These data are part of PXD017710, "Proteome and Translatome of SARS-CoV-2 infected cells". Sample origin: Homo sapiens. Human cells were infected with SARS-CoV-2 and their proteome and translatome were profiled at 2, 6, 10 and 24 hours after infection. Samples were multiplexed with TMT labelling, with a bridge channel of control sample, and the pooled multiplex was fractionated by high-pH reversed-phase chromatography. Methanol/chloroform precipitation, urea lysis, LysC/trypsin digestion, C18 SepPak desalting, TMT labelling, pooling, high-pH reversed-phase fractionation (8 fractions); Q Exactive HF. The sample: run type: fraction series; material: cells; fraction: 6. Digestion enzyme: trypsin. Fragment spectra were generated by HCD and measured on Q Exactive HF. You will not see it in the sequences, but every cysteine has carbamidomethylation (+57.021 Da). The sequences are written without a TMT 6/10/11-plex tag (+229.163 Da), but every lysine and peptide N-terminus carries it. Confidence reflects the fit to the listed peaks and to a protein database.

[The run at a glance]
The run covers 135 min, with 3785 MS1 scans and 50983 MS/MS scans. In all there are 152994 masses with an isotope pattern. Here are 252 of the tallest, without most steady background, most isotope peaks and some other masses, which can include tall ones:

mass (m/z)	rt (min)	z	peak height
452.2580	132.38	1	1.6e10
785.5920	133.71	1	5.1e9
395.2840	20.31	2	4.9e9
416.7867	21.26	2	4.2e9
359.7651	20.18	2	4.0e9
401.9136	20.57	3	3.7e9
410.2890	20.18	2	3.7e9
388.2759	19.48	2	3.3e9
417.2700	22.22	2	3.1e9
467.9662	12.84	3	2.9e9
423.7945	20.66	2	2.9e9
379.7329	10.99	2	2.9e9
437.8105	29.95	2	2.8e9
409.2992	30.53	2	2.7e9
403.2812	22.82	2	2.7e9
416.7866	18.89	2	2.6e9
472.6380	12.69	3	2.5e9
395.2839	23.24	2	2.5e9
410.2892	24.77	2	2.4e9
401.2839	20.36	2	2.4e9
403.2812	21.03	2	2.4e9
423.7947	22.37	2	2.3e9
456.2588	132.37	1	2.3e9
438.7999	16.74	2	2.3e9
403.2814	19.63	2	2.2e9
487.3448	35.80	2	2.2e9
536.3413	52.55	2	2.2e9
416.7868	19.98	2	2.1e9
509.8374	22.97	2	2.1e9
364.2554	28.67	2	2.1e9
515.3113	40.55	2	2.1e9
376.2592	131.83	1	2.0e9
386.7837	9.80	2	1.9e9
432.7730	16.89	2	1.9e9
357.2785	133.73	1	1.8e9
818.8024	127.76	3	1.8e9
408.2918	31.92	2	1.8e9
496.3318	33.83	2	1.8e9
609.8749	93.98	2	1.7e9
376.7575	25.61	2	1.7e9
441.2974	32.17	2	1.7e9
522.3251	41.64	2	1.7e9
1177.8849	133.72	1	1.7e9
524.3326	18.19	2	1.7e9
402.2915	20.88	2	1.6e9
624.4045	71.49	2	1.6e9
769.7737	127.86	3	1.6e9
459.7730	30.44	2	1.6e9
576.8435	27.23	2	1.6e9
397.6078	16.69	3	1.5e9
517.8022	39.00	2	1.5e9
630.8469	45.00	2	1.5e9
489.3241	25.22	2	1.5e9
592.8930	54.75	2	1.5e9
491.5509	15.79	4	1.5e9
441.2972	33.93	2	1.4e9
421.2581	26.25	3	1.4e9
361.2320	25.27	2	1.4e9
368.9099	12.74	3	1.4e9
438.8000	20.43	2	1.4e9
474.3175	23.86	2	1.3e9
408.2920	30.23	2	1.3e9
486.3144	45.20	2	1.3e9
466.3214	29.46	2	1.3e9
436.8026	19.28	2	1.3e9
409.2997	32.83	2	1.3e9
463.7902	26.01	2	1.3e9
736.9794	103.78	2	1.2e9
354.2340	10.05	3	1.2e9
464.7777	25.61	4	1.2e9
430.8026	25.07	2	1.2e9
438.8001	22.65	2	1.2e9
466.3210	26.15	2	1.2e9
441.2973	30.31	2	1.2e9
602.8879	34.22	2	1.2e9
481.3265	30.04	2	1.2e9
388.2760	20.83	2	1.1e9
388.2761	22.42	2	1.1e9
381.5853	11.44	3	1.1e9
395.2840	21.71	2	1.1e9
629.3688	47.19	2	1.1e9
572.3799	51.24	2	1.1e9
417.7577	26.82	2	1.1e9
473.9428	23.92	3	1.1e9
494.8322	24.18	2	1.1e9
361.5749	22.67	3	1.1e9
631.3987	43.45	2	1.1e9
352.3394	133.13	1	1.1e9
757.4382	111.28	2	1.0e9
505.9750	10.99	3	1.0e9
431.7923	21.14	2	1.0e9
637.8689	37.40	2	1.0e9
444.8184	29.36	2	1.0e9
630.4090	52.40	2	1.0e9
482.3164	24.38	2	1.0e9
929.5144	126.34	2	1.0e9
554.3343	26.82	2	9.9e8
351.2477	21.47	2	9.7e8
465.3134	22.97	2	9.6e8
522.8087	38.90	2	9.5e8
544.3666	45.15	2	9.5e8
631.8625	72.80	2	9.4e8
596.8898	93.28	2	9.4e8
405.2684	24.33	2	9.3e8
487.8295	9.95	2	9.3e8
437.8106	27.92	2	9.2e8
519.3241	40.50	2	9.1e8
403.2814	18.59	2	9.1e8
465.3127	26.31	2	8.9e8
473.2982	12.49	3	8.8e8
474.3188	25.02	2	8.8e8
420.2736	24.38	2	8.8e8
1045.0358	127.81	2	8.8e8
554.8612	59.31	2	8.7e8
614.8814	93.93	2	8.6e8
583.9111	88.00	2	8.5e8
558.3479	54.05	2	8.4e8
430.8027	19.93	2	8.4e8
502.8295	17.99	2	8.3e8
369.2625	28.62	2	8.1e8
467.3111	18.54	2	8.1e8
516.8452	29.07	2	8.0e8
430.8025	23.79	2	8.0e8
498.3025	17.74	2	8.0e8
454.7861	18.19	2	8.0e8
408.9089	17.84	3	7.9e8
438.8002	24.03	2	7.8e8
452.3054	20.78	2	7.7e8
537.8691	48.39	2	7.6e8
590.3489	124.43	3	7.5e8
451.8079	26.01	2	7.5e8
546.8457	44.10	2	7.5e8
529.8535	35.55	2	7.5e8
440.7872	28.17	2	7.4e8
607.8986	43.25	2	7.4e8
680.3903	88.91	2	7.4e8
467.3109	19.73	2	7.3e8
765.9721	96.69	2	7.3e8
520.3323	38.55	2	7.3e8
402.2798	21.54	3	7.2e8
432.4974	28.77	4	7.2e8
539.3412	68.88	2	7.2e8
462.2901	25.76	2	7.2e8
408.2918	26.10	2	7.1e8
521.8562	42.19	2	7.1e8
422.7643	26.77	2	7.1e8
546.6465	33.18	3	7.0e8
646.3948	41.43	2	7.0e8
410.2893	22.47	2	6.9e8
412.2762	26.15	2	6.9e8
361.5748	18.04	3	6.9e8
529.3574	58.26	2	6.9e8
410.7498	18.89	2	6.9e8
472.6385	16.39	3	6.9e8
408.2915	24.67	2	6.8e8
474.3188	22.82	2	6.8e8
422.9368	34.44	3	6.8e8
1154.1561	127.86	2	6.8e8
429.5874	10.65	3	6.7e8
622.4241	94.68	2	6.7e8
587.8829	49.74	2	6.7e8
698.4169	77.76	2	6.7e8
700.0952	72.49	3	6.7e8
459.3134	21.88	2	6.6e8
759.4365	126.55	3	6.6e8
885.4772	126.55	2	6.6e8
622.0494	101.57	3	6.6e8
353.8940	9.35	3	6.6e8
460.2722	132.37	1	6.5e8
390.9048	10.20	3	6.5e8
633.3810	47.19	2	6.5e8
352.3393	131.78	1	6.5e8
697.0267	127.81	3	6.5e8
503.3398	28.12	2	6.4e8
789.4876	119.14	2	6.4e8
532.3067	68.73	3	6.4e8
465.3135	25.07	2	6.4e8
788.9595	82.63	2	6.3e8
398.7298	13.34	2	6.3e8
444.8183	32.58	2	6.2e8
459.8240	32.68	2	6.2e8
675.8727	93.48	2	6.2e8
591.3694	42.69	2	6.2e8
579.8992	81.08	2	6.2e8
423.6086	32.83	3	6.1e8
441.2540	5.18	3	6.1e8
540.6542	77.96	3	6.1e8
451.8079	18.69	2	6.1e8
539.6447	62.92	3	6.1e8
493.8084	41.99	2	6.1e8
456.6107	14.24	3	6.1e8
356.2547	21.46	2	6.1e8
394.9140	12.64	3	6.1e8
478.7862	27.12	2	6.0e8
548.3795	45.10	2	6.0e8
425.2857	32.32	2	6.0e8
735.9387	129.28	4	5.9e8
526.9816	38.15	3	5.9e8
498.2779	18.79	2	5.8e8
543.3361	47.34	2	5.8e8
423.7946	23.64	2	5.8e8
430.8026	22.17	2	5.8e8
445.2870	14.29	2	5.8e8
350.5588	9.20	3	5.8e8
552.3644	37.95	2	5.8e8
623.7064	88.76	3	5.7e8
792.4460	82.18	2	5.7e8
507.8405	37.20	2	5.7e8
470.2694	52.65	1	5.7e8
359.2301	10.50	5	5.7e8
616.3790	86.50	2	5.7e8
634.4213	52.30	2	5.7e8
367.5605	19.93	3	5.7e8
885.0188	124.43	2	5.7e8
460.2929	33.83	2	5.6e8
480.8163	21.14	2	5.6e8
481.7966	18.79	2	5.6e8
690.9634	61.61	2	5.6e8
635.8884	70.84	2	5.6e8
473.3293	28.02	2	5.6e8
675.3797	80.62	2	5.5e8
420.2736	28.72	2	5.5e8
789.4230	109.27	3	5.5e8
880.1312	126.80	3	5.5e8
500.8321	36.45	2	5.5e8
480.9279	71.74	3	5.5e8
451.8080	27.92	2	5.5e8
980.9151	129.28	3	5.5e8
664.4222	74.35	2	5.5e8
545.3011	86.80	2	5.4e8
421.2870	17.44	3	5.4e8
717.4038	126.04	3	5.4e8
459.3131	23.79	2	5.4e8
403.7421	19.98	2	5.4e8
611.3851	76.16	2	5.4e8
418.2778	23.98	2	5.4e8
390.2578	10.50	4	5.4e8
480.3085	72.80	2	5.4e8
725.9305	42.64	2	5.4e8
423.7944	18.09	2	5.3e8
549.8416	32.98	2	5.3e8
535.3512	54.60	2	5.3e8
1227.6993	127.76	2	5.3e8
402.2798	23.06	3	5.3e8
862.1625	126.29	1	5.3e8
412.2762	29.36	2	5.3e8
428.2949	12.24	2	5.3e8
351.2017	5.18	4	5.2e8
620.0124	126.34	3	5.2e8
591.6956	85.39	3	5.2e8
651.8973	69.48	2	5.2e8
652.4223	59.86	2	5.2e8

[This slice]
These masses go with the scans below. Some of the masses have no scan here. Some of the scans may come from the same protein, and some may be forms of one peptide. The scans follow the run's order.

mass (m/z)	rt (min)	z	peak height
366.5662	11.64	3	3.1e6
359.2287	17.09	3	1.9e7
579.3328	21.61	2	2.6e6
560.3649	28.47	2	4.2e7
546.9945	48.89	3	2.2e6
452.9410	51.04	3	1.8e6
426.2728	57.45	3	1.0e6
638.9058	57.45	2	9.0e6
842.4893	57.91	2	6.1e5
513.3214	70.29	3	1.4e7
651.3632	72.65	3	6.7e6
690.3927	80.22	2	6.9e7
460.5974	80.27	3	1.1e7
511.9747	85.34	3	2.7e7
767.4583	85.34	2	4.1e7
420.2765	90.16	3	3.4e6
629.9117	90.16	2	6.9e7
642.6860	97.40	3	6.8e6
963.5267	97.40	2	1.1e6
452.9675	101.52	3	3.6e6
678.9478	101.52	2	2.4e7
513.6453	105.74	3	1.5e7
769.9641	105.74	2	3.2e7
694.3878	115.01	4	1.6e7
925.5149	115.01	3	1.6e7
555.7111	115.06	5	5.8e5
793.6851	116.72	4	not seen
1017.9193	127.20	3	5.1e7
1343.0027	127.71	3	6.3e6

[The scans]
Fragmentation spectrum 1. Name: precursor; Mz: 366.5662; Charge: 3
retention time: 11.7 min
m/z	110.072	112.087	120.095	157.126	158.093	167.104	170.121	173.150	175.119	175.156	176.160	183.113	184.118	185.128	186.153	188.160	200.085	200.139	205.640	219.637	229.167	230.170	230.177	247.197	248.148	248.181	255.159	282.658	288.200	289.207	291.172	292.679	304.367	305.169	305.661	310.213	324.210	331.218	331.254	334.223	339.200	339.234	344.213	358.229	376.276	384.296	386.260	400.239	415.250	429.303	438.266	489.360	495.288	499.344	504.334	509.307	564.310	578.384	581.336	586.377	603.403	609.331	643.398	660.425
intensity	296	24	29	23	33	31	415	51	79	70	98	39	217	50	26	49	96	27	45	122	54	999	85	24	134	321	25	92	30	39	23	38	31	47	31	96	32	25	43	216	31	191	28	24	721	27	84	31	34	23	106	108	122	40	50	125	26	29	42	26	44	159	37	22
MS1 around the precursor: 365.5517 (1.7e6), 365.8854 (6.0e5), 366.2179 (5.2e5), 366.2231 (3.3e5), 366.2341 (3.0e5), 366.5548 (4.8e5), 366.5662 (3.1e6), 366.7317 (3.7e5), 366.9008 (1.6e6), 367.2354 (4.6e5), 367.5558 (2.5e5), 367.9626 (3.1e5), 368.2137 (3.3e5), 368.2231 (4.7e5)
Ranked matches:
1) HAGGGLK (0.60)
2) HAGGLGK (0.10)
Ions assigned under the best match:
- 230.170: cleaved tag
- 376.276: y1
- 110.072: H immonium
- 184.118: b1^2
- 339.234: a1
- 609.331: b5
- 248.148: b3^2
- 219.637: b2^2
- 495.288: b3
- 489.360: y2
- 438.266: b2
- 305.169: b5^2
- 603.403: y4
- 581.336: a5
- 643.398: y5-NH3
- 586.377: y4-NH3
- 660.425: y5

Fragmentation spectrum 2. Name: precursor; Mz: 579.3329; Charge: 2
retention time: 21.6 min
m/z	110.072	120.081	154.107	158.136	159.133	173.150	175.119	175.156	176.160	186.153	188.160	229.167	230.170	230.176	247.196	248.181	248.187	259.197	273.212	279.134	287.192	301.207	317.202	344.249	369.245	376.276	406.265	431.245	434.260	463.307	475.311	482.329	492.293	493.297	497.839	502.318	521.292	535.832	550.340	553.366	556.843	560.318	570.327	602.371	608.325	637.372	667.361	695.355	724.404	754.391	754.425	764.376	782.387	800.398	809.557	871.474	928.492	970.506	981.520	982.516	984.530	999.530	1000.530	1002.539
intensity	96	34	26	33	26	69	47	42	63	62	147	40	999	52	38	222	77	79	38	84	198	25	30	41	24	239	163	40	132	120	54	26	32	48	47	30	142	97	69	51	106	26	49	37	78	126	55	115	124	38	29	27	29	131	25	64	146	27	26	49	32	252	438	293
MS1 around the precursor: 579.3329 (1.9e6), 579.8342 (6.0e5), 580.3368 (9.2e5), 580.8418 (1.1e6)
Ranked matches:
1) GFSSSSK (0.99)
Protein: Solute carrier family 23 member 1 (SLC23A1, Q9UHI7)
Ions assigned:
- 230.170: cleaved tag
- 376.276: y1
- 287.192: b1
- 406.265: a2
- 521.292: b3
- 434.260: b2
- 637.372: y4
- 724.404: y5
- 463.307: y2
- 695.355: b5
- 259.197: a1
- 608.325: b4
- 550.340: y3
- 871.474: y6
- 667.361: a5
- 570.327: precursor-H2O^2
- 493.297: a3
- 754.391: a6
- 120.081: F immonium
- 782.387: b6
- 764.376: b6-H2O

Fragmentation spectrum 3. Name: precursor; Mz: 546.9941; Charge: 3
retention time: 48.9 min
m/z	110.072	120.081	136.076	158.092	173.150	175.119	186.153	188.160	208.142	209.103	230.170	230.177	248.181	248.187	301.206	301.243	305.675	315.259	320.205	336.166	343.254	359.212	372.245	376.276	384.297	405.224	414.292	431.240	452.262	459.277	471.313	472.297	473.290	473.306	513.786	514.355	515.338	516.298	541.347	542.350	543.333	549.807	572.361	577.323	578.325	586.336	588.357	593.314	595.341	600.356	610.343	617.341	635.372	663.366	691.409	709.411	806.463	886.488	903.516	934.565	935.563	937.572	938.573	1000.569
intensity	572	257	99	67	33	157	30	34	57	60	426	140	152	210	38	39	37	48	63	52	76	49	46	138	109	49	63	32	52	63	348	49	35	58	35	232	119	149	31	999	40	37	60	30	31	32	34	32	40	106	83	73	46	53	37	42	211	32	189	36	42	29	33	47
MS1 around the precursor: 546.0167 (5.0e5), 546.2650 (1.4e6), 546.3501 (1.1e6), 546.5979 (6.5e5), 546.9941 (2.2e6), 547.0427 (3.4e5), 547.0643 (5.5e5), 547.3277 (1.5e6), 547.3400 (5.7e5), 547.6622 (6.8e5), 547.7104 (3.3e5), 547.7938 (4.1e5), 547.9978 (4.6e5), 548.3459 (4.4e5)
Ranked matches:
1) LAGAPPPPVHAINR (0.99)
Protein: Solute carrier family 23 member 1 (SLC23A1, Q9UHI7)
Ions assigned:
- 542.350: b4
- 110.072: H immonium
- 230.170: cleaved tag
- 471.313: b3
- 514.355: a4
- 806.463: y7
- 903.516: y8
- 175.119: y1
- 610.343: y5
- 343.254: b1
- 158.092: y1-NH3
- 414.292: b2
- 209.103: internal HA
- 452.262: y8^2
- 405.224: internal PVHA
- 315.259: a1
- 1000.569: y9
- 709.411: y6
- 305.675: y5^2
- 431.240: internal PPVH
- 886.488: y8-NH3
- 593.314: y5-NH3

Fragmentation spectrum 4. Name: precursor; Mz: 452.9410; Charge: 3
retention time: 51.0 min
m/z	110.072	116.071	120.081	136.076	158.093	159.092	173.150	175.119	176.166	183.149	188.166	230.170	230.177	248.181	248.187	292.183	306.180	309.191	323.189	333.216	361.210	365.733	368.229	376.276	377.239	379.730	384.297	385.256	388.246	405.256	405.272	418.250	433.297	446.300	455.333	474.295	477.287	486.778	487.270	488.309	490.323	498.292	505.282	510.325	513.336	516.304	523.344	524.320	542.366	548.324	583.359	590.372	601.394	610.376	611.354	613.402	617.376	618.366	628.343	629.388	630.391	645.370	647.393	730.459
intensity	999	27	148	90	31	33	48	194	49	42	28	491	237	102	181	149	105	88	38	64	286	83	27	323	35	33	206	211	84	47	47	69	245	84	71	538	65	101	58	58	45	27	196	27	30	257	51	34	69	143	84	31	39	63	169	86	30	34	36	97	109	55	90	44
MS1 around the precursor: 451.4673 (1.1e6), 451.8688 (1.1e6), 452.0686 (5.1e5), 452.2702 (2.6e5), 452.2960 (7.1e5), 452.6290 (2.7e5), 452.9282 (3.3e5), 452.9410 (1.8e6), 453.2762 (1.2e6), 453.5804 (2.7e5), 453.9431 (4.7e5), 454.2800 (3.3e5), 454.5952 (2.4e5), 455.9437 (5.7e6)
Ranked matches:
1) MLHVVDGK (0.99)
Protein: Ubiquitin carboxyl-terminal hydrolase 32 (USP32, Q8NFA0)
Ions assigned:
- 110.072: H immonium
- 474.295: b2
- 230.170: cleaved tag
- 376.276: y1
- 361.210: b1
- 433.297: y2
- 611.354: b3
- 548.324: y3
- 306.180: b3^2
- 629.388: y4-H2O
- 647.393: y4
- 583.359: a3
- 446.300: a2
- 333.216: a1

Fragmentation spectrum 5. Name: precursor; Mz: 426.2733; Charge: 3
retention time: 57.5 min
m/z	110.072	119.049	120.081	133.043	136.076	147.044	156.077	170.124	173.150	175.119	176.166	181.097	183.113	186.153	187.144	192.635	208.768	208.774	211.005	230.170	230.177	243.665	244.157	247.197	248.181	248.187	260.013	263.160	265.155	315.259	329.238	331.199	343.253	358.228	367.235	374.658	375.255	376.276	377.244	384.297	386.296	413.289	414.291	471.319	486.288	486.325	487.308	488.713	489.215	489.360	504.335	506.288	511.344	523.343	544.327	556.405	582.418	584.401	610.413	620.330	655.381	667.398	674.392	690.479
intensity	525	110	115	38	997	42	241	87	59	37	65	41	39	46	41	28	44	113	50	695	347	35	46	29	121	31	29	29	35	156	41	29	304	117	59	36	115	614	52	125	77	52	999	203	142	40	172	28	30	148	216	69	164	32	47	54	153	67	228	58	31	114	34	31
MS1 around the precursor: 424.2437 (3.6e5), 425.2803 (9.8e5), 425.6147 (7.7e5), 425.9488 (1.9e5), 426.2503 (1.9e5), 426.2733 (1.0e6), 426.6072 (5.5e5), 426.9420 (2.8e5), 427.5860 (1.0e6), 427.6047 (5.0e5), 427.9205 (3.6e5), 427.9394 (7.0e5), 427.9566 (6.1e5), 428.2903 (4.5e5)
Ranked matches:
1) LAPVYQK (0.98)
Protein: Transforming growth factor-beta-induced protein ig-h3 (TGFBI, Q15582)
Ions assigned:
- 414.291: b2
- 136.076: Y immonium
- 230.170: cleaved tag
- 376.276: y1
- 343.253: b1
- 610.413: b4
- 504.335: y2
- 487.308: y2-NH3
- 511.344: b3
- 315.259: a1
- 582.418: a4
- 667.398: y3
- 386.296: a2
- 244.157: y2-NH3^2
- 486.325: y2-H2O

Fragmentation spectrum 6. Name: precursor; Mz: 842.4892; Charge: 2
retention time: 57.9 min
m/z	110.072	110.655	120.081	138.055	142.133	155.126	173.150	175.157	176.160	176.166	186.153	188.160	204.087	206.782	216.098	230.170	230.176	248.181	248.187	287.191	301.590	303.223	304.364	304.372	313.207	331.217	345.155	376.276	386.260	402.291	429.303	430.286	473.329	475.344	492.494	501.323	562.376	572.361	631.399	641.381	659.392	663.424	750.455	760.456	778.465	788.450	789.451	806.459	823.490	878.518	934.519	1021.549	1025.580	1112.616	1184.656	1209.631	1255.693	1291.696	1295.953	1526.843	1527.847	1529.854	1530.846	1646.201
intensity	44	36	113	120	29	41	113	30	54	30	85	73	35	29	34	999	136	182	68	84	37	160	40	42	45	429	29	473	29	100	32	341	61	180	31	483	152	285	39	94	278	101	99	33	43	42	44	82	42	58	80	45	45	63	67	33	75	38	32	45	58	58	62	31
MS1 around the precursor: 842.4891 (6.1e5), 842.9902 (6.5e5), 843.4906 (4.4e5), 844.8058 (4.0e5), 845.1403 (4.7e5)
Ranked matches:
1) TVAASFQSTSVK (0.99)
Protein: LIM domain and actin-binding protein 1 (LIMA1, Q9UHB6)
Ions assigned:
- 230.170: cleaved tag
- 501.323: b3
- 376.276: y1
- 331.217: b1
- 430.286: b2
- 572.361: b4
- 659.392: b5
- 475.344: y2
- 303.223: a1
- 562.376: y3
- 120.081: F immonium
- 663.424: y4
- 402.291: a2
- 750.455: y5
- 641.381: b5-H2O
- 806.459: b6
- 934.519: b7
- 1112.616: y8
- 473.329: a3
- 878.518: y6
- 1025.580: y7
- 1021.549: b8
- 778.465: a6
- 788.450: b6-H2O
- 631.399: a5
- 216.098: internal QS
- 1209.631: b10

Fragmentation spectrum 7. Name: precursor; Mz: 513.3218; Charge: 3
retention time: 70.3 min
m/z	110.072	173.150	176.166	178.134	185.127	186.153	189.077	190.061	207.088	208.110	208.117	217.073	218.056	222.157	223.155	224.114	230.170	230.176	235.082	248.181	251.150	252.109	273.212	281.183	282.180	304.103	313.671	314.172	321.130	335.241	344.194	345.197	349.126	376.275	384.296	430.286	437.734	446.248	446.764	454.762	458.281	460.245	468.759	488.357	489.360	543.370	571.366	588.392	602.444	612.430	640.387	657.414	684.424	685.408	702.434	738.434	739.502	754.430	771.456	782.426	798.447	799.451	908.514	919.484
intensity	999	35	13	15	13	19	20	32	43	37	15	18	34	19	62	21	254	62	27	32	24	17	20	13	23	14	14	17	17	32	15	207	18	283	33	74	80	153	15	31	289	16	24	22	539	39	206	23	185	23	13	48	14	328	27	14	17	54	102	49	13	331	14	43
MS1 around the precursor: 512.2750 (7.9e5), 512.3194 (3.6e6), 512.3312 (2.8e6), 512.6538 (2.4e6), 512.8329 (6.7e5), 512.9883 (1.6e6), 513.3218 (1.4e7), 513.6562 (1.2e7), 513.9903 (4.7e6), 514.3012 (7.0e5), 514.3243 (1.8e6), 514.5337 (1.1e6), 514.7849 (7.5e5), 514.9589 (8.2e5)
Ranked matches:
1) DLLNNHILK (0.99)
Protein: Transforming growth factor-beta-induced protein ig-h3 (TGFBI, Q15582)
Ions assigned:
- 110.072: H immonium
- 489.360: y2
- 799.451: b5
- 685.408: b4
- 458.281: b2
- 376.275: y1
- 230.170: cleaved tag
- 345.197: b1
- 571.366: b3
- 602.444: y3
- 771.456: a5
- 430.286: a2
- 223.155: internal HI-CO
- 782.426: b5-NH3
- 657.414: a4
- 919.484: b6-NH3
- 543.370: a3
- 468.759: b6^2
- 251.150: internal HI
- 224.114: internal NH-CO
- 252.109: internal NH
- 739.502: y4
- 460.245: b6-NH3^2

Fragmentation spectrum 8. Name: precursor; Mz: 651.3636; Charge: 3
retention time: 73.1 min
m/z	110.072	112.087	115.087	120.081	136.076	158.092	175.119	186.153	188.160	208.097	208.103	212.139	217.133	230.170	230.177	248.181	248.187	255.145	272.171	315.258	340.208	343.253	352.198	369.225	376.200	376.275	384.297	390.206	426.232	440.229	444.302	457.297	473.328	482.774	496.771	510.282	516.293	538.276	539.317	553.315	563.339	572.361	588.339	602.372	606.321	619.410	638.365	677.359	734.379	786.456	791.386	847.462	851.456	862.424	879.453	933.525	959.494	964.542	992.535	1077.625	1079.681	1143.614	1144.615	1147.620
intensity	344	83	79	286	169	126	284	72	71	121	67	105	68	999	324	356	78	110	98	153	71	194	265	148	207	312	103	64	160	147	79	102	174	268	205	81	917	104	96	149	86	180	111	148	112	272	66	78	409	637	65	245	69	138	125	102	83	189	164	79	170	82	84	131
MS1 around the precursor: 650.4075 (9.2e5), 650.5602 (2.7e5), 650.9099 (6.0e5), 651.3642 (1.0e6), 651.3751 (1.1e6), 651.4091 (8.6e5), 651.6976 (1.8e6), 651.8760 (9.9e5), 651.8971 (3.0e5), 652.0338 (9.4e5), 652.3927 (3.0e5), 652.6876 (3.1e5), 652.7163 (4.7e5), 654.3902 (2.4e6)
Ranked matches:
1) YRSDGALLLGASSLSGR (0.99)
Protein: Methylosome protein WDR77 (WDR77, Q9BQA1)
Ions assigned:
- 230.170: cleaved tag
- 734.379: y8
- 175.119: y1
- 847.462: y9
- 376.200: b4^2
- 496.771: b7^2
- 964.542: a7
- 136.076: Y immonium
- 992.535: b7
- 553.315: b8^2
- 440.229: b6^2
- 862.424: b6-NH3
- 158.092: y1-NH3
- 879.453: b6
- 606.321: y6
- 112.087: R-NH3 immonium
- 677.359: y7
- 851.456: a6
- 638.365: b10^2
- 791.386: b5-NH3

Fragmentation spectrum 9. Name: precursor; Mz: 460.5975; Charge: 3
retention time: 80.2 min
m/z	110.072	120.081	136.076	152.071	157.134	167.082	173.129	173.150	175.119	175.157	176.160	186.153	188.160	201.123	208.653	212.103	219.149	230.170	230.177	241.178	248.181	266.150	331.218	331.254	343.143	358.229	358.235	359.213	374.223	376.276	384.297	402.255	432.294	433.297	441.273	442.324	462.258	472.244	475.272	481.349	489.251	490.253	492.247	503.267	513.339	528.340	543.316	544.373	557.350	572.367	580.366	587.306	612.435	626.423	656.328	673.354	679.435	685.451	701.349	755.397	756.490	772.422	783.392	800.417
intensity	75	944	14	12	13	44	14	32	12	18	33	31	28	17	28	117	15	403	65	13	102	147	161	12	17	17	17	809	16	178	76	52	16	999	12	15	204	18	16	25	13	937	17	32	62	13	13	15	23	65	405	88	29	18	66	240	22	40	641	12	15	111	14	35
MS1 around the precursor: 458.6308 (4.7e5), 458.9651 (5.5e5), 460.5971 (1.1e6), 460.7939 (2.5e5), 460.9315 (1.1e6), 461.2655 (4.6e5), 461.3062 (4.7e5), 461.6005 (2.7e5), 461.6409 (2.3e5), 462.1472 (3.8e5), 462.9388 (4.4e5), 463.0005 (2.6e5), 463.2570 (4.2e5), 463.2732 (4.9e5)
Ranked matches:
1) EMPNVFGK (0.99)
Protein: EH domain-containing protein 1 (EHD1, Q9H4M9)
Ions assigned:
- 433.297: y2
- 120.081: F immonium
- 490.253: b2
- 359.213: b1
- 701.349: b4
- 580.366: y3
- 230.170: cleaved tag
- 673.354: a4
- 462.258: a2
- 376.276: y1
- 331.218: a1
- 212.103: internal PN
- 772.422: a5
- 587.306: b3
- 800.417: b5
- 679.435: y4
- 472.244: b2-H2O
- 343.143: internal MPN
- 783.392: b5-NH3

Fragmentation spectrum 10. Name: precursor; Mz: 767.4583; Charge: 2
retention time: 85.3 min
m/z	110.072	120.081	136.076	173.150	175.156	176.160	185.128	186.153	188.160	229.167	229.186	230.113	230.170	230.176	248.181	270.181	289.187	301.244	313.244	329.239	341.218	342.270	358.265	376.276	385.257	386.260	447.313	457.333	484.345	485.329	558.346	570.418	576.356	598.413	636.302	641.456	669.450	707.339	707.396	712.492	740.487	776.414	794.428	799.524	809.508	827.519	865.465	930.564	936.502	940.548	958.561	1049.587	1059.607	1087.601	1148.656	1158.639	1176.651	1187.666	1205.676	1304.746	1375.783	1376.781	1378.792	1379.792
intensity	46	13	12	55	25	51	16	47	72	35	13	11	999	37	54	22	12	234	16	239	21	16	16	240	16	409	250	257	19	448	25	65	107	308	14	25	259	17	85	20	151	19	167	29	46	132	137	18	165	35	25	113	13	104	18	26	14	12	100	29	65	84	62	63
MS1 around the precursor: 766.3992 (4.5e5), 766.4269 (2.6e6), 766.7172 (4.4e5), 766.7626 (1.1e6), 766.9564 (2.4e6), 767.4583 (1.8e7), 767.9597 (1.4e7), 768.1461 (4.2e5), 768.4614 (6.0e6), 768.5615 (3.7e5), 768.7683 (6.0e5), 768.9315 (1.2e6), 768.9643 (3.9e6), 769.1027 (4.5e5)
Ranked matches:
1) VGVLAASMEAK (0.99)
Protein: LIM domain and actin-binding protein 1 (LIMA1, Q9UHB6)
Ions assigned:
- 230.170: cleaved tag
- 485.329: b3
- 386.260: b2
- 598.413: b4
- 669.450: b5
- 457.333: a3
- 447.313: y2
- 376.276: y1
- 329.239: b1
- 301.244: a1
- 794.428: y5
- 936.502: y7
- 740.487: b6
- 865.465: y6
- 827.519: b7
- 1049.587: y8
- 576.356: y3
- 1087.601: b9
- 1205.676: y10
- 707.396: y4
- 570.418: a4
- 809.508: b7-H2O
- 940.548: b8-H2O
- 799.524: a7
- 1158.639: b10
- 558.346: y3-H2O
- 641.456: a5
- 958.561: b8
- 270.181: internal GVL
- 341.218: internal GVLA
- 712.492: a6
- 776.414: y5-H2O
- 930.564: a8
- 1148.656: y9
- 358.265: a2
- 185.128: internal LA
- 1059.607: a9
- 1187.666: y10-H2O
- 230.113: internal AAS

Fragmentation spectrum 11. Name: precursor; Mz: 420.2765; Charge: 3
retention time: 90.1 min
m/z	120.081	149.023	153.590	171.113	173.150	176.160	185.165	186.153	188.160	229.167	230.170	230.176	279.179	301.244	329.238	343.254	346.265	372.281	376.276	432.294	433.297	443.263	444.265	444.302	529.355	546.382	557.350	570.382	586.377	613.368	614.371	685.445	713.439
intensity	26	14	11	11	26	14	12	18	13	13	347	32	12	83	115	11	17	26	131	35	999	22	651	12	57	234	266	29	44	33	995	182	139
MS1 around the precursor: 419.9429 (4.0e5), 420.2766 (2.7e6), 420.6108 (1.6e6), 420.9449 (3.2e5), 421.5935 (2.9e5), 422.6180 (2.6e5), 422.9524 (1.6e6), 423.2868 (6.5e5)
Ranked matches:
1) VDLGVLGK (0.99)
Protein: Phosphoglucomutase-1 (PGM1, P36871)
Ions assigned:
- 433.297: y2
- 614.371: b4
- 444.265: b2
- 230.170: cleaved tag
- 557.350: b3
- 546.382: y3
- 685.445: y5-NH3
- 713.439: b5
- 376.276: y1
- 329.238: b1
- 301.244: a1
- 529.355: a3
- 586.377: a4
- 171.113: internal LG

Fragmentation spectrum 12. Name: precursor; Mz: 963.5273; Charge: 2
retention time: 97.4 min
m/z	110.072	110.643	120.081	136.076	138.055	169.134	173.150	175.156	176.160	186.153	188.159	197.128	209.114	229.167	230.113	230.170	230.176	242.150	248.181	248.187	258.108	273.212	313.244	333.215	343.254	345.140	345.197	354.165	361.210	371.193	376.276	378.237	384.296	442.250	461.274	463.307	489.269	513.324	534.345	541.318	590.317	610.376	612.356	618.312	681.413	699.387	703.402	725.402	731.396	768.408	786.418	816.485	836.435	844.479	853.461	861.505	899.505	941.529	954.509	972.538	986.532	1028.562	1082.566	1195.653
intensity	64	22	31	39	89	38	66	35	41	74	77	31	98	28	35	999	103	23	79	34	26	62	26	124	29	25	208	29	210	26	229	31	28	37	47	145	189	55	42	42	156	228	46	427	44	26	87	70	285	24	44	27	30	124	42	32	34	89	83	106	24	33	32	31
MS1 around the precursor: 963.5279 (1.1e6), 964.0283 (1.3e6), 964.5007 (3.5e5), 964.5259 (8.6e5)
Ranked matches:
1) MQELLQTQDFSK (0.99)
Protein: EH domain-containing protein 1 (EHD1, Q9H4M9)
Ions assigned:
- 230.170: cleaved tag
- 618.312: b3
- 731.396: b4
- 376.276: y1
- 610.376: y3
- 361.210: b1
- 489.269: b2
- 590.317: a3
- 463.307: y2
- 844.479: b5
- 333.215: a1
- 972.538: b6
- 703.402: a4
- 954.509: y6
- 725.402: y4
- 461.274: a2
- 853.461: y5
- 230.113: internal QT
- 1082.566: y7
- 1195.653: y8
- 120.081: F immonium
- 836.435: y5-NH3
- 816.485: a5
- 258.108: internal QE
- 371.193: internal QEL
- 345.140: internal TQD
- 242.150: internal LQ

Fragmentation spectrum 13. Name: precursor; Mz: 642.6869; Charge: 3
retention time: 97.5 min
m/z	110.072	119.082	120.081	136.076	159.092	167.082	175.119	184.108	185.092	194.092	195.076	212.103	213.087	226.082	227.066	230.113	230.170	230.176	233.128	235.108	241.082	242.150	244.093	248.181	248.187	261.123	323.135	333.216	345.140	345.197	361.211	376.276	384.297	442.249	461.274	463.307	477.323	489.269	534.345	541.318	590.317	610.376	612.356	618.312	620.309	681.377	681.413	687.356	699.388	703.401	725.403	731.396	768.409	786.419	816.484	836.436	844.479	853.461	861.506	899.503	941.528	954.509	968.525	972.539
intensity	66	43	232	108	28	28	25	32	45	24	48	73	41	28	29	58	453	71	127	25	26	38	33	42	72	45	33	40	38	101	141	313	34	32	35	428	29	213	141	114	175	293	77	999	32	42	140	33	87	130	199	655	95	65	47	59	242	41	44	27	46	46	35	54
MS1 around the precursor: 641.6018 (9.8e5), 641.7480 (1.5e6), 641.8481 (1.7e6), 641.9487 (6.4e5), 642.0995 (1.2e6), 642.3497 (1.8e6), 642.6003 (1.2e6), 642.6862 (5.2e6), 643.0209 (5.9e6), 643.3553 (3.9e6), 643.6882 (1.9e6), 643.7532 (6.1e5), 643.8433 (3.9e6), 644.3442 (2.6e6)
Same neutral mass as scan 12, at another charge and at about the same time. The peaks in common include that scan's b5, b6, y1, y2, y3, y4, y5 and y6.
Ranked matches:
1) MQELLQTQDFSK (0.99)
Protein: EH domain-containing protein 1 (EHD1, Q9H4M9)
Ions assigned:
- 618.312: b3
- 731.396: b4
- 230.170: cleaved tag
- 463.307: y2
- 376.276: y1
- 610.376: y3
- 844.479: b5
- 120.081: F immonium
- 489.269: b2
- 725.403: y4
- 590.317: a3
- 361.211: b1
- 703.401: a4
- 212.103: internal QT-H2O
- 836.436: y5-NH3
- 230.113: internal QT
- 972.539: b6
- 816.484: a5
- 954.509: y6
- 853.461: y5
- 333.216: a1
- 242.150: internal LQ
- 345.140: internal TQD
- 461.274: a2
- 244.093: internal QD
- 235.108: internal FS

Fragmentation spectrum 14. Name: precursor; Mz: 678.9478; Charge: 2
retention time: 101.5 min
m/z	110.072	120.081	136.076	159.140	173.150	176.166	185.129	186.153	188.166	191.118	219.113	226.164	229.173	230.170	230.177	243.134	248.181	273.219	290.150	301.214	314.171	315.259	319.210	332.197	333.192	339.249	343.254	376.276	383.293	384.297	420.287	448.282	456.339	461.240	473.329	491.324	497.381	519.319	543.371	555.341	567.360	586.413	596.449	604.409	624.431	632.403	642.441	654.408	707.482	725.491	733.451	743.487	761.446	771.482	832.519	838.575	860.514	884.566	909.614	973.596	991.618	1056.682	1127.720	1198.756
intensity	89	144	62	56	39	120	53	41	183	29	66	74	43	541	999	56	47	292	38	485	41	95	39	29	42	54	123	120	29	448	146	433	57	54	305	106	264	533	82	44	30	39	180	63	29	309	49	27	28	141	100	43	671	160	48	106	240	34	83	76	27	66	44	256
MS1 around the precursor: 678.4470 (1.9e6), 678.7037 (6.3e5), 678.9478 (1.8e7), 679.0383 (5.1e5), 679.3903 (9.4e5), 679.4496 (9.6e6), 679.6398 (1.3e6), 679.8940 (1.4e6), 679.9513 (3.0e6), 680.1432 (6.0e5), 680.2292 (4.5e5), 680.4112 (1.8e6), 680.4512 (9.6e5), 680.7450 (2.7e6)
Ranked matches:
1) ILSVELPK (0.90)
Protein: DNA replication complex GINS protein PSF3 (GINS3, Q9BRX5)
Ions assigned:
- 230.170: cleaved tag
- 473.329: y2
- 771.482: b5
- 343.254: b1
- 376.276: y1
- 315.259: a1
- 543.371: b3
- 456.339: b2
- 642.441: b4
- 743.487: a5
- 586.413: y3
- 884.566: b6
- 624.431: b4-H2O

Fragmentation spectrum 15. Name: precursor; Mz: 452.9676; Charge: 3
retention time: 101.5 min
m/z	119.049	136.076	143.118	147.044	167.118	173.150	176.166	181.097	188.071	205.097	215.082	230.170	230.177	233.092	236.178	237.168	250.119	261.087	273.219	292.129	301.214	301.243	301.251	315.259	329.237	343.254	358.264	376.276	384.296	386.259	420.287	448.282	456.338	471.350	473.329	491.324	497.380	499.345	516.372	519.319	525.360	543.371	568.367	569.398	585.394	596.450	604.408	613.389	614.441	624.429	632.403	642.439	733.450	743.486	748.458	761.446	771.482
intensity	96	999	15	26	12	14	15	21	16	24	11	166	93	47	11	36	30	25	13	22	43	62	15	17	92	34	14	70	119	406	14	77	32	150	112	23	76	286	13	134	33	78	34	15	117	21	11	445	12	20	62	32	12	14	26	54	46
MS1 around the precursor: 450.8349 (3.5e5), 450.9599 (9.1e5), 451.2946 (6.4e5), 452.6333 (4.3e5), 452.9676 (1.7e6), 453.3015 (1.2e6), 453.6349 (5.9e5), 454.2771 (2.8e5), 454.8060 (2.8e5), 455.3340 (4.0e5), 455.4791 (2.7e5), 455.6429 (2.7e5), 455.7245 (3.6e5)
Same neutral mass as scan 14, in a different charge state and at about the same time. Recurring here: scan 14's b1, b2, b3, b4, b5, y1 and y2.
Ranked matches:
1) ILSVELPK (0.90)
Protein: DNA replication complex GINS protein PSF3 (GINS3, Q9BRX5)
Ions assigned:
- 230.170: cleaved tag
- 473.329: y2
- 543.371: b3
- 376.276: y1
- 771.482: b5
- 237.168: y2^2
- 343.254: b1
- 525.360: b3-H2O
- 456.338: b2
- 642.439: b4
- 624.429: b4-H2O
- 315.259: a1
- 743.486: a5
- 358.264: y1-H2O
- 614.441: a4

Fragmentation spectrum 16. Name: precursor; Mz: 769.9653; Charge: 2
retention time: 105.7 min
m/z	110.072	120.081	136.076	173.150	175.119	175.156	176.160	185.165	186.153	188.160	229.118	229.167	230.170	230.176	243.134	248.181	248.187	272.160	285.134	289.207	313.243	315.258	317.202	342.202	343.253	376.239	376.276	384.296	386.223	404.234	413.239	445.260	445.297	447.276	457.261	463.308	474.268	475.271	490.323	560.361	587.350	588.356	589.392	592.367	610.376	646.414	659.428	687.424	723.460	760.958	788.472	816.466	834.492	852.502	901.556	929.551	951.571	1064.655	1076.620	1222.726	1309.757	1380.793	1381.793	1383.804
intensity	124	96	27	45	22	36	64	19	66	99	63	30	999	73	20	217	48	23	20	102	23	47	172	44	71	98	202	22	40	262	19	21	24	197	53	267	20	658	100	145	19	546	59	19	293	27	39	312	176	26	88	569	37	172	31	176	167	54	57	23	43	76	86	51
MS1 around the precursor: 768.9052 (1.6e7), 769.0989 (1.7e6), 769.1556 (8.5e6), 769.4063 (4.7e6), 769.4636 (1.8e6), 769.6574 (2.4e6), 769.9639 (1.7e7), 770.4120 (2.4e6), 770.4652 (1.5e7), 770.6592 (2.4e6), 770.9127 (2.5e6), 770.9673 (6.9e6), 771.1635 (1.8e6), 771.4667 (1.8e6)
Ranked matches:
1) SSAIVEIFSK (0.99)
Protein: LIM domain and actin-binding protein 1 (LIMA1, Q9UHB6)
Ions assigned:
- 230.170: cleaved tag
- 475.271: b3
- 816.466: b6
- 588.356: b4
- 687.424: b5
- 610.376: y3
- 463.308: y2
- 404.234: b2
- 376.276: y1
- 447.276: a3
- 723.460: y4
- 929.551: b7
- 317.202: b1
- 852.502: y5
- 951.571: y6
- 560.361: a4
- 289.207: a1
- 376.239: a2
- 120.081: F immonium
- 788.472: a6
- 229.118: internal VE
- 1076.620: b8
- 1064.655: y7
- 457.261: b3-H2O
- 342.202: internal IVE
- 386.223: b2-H2O
- 659.428: a5
- 834.492: y5-H2O
- 901.556: a7
- 760.958: precursor-H2O^2
- 445.297: y2-H2O
- 272.160: internal SAI
- 1222.726: y9
- 243.134: internal EI
- 592.367: y3-H2O
- 413.239: internal AIVE

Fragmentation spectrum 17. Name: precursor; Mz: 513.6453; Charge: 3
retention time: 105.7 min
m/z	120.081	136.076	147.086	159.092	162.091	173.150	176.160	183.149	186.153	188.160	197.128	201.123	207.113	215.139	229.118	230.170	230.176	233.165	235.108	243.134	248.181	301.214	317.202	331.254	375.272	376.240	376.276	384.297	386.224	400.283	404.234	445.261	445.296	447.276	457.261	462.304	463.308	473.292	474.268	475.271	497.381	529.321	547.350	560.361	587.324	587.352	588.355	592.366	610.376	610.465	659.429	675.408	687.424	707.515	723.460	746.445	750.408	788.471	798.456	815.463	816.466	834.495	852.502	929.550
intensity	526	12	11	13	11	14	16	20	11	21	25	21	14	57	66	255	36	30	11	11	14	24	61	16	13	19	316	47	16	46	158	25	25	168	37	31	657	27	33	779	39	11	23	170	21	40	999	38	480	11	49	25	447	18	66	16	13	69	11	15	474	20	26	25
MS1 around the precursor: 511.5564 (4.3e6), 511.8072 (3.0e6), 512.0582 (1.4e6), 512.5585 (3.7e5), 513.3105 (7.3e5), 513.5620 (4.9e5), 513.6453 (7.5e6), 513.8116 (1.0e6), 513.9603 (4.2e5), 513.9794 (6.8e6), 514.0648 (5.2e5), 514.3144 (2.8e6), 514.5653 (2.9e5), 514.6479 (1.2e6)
The same neutral mass as scan 16, at another charge and at about the same time. The peaks in common include that scan's b5, b6, b7, y1, y2, y3, y4 and y5.
Ranked matches:
1) SSAIVEIFSK (0.99)
Protein: LIM domain and actin-binding protein 1 (LIMA1, Q9UHB6)
Ions assigned:
- 588.355: b4
- 475.271: b3
- 463.308: y2
- 120.081: F immonium
- 610.376: y3
- 816.466: b6
- 687.424: b5
- 376.276: y1
- 230.170: cleaved tag
- 560.361: a4
- 447.276: a3
- 404.234: b2
- 788.471: a6
- 723.460: y4
- 229.118: internal VE
- 317.202: b1
- 215.139: internal EI-CO
- 659.429: a5
- 592.366: y3-H2O
- 457.261: b3-H2O
- 852.502: y5
- 445.296: y2-H2O
- 929.550: b7
- 201.123: internal VE-CO
- 834.495: y5-H2O
- 376.240: a2
- 386.224: b2-H2O
- 207.113: internal FS-CO
- 243.134: internal EI
- 798.456: b6-H2O
- 235.108: internal FS

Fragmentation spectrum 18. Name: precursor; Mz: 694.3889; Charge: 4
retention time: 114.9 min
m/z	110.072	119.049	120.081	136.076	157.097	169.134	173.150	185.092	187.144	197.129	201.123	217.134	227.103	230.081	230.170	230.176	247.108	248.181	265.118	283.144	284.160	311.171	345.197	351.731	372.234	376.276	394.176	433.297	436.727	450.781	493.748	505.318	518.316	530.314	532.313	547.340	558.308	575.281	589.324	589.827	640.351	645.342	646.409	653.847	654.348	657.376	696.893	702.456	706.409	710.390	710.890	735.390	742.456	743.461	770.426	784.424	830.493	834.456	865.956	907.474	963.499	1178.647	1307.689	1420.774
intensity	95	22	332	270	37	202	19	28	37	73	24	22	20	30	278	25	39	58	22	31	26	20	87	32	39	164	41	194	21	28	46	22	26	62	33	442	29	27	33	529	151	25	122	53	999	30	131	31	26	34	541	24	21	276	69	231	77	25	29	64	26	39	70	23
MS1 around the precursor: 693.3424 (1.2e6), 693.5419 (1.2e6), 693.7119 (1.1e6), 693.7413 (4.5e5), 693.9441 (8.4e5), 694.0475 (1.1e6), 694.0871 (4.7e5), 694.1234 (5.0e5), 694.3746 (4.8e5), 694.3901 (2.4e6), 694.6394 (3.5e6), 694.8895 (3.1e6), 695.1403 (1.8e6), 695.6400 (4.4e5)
Ranked matches:
1) DKPTYDEIFYTLSPVNGK (0.99)
Protein: EH domain-containing protein 1 (EHD1, Q9H4M9)
Ions assigned:
- 654.348: b7^2
- 710.890: b8^2
- 589.827: b6^2
- 547.340: y3
- 120.081: F immonium
- 230.170: cleaved tag
- 743.461: y5
- 136.076: Y immonium
- 784.424: b9^2
- 169.134: internal PV-CO
- 433.297: y2
- 376.276: y1
- 646.409: y4
- 345.197: b1
- 830.493: y6
- 197.129: internal PV
- 1307.689: b7
- 907.474: b11-H2O^2
- 530.314: y3-NH3
- 1178.647: b6
- 247.108: internal TY-H2O
- 372.234: y5^2
- 157.097: internal SP-CO
- 532.313: b5^2
- 351.731: b2^2
- 702.456: b2
- 865.956: b10^2
- 185.092: internal SP
- 450.781: b4^2
- 284.160: internal SPV
- 645.342: b7-H2O^2
- 201.123: internal LS
- 1420.774: b8
- 265.118: internal TY
- 311.171: internal PVN

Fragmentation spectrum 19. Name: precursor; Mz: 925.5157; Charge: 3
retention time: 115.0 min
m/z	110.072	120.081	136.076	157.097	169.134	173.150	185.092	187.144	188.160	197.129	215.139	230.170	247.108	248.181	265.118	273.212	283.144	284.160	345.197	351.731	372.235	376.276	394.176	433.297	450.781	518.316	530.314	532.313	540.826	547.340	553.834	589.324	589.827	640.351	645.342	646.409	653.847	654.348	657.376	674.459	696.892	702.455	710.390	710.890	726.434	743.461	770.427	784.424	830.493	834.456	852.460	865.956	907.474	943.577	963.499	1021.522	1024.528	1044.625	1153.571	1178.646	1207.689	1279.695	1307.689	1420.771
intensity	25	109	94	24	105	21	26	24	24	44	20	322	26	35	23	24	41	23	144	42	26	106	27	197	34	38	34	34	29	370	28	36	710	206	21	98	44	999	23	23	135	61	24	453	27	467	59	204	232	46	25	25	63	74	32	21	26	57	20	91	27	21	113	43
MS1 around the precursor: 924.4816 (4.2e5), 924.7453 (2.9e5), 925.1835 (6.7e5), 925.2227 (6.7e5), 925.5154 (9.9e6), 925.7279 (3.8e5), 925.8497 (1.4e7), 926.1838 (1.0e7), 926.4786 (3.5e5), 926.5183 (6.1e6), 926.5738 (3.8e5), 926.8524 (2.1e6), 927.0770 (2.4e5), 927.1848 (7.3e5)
Same neutral mass as scan 18, at another charge and at about the same time. The peaks in common include that scan's b10^2, y1, y2, y3, y4, y5, y5^2 and y6.
Ranked matches:
1) DKPTYDEIFYTLSPVNGK (0.99)
Protein: EH domain-containing protein 1 (EHD1, Q9H4M9)
Ions assigned:
- 654.348: b7^2
- 589.827: b6^2
- 743.461: y5
- 710.890: b8^2
- 547.340: y3
- 230.170: cleaved tag
- 830.493: y6
- 784.424: b9^2
- 433.297: y2
- 345.197: b1
- 1307.689: b7
- 120.081: F immonium
- 376.276: y1
- 169.134: internal PV-CO
- 646.409: y4
- 136.076: Y immonium
- 1178.646: b6
- 943.577: y7
- 907.474: b11-H2O^2
- 702.455: b2
- 1044.625: y8
- 197.129: internal PV
- 1420.771: b8
- 351.731: b2^2
- 450.781: b4^2
- 530.314: y3-NH3
- 532.313: b5^2
- 726.434: y5-NH3
- 1207.689: y9
- 372.235: y5^2
- 247.108: internal TY-H2O
- 185.092: internal SP
- 865.956: b10^2
- 157.097: internal SP-CO
- 187.144: internal TL-CO
- 284.160: internal SPV
- 265.118: internal TY
- 674.459: a2
- 1279.695: a7
- 645.342: b7-H2O^2
- 215.139: internal TL

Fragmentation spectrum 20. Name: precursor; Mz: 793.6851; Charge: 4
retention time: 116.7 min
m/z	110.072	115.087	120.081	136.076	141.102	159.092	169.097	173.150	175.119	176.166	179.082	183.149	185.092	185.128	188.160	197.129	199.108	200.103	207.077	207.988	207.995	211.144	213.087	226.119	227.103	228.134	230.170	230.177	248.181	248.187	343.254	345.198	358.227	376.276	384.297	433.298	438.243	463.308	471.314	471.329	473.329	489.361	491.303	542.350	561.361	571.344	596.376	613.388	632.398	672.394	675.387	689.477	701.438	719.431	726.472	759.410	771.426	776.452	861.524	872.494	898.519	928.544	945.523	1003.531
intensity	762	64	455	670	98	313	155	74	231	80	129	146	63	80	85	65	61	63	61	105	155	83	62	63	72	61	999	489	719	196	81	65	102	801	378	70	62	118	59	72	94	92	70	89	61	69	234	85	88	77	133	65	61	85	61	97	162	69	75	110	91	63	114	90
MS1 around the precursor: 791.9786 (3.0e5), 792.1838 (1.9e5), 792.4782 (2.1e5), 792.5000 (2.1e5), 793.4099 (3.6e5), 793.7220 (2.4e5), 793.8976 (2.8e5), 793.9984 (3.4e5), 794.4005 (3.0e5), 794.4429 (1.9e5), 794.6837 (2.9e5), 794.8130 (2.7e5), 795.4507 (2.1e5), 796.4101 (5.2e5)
Ranked matches: not identified

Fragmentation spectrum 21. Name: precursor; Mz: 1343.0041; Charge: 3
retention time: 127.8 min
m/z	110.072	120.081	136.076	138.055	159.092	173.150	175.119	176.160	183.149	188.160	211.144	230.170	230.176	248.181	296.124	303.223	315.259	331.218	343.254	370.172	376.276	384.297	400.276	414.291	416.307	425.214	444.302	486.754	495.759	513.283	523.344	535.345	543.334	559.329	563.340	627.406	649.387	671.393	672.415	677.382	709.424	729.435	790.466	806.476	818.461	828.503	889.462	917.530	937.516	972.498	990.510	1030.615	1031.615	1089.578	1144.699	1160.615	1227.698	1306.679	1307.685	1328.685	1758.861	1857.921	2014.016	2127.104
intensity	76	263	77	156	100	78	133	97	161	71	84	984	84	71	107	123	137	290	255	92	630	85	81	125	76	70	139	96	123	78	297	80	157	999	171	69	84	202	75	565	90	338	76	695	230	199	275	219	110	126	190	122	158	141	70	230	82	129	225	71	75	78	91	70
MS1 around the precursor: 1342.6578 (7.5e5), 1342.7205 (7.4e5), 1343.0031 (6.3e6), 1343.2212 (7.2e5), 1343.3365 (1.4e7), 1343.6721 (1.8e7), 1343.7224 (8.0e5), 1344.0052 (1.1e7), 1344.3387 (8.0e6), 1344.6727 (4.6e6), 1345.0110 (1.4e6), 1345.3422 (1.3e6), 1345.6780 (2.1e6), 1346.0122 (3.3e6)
Ranked matches: none found

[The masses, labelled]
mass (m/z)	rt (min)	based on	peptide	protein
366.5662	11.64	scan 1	HAGGGLK (uncertain)	-
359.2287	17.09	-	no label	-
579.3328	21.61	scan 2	GFSSSSK	SLC23A1
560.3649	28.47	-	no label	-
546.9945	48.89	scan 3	LAGAPPPPVHAINR	SLC23A1
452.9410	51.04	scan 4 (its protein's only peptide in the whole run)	MLHVVDGK	USP32 (rests on one peptide)
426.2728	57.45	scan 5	LAPVYQK	TGFBI
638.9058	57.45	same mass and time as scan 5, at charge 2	LAPVYQK	TGFBI
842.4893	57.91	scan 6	TVAASFQSTSVK	LIMA1
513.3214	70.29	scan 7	DLLNNHILK	TGFBI
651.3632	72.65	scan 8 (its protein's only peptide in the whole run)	YRSDGALLLGASSLSGR	WDR77 (rests on one peptide)
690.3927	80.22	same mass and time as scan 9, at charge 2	EMPNVFGK	EHD1
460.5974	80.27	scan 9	EMPNVFGK	EHD1
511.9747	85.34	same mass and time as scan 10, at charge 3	VGVLAASMEAK	LIMA1
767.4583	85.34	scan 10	VGVLAASMEAK	LIMA1
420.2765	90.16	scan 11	VDLGVLGK	PGM1
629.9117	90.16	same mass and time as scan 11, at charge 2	VDLGVLGK	PGM1
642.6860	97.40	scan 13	MQELLQTQDFSK	EHD1
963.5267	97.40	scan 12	MQELLQTQDFSK	EHD1
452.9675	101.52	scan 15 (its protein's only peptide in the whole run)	ILSVELPK	GINS3 (rests on one peptide)
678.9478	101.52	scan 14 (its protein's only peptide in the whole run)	ILSVELPK	GINS3 (rests on one peptide)
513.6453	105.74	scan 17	SSAIVEIFSK	LIMA1
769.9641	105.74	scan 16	SSAIVEIFSK	LIMA1
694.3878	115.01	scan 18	DKPTYDEIFYTLSPVNGK	EHD1
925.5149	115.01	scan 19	DKPTYDEIFYTLSPVNGK	EHD1
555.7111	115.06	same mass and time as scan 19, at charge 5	DKPTYDEIFYTLSPVNGK	EHD1
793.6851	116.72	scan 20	no label	-
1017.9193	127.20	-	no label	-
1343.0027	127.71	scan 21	no label	-

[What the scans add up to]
- Scans 2 and 3: 2 peptides of Solute carrier family 23 member 1 (SLC23A1, Q9UHI7). These scans cover residues 345-358 and 570-576 of its 598 residues.
- Scans 5 and 7: 2 peptides of Transforming growth factor-beta-induced protein ig-h3 (TGFBI, Q15582). These scans cover residues 305-313 and 670-676 of its 683 residues.
- Scans 6, 10, 16 and 17: 3 peptides of LIM domain and actin-binding protein 1 (LIMA1, Q9UHB6). These scans cover residues 31-40, 501-511 and 592-603 of its 759 residues.
- Scans 9, 12, 13, 18 and 19: 3 peptides of EH domain-containing protein 1 (EHD1, Q9H4M9). These scans cover residues 317-324, 359-370 and 444-461 of its 534 residues.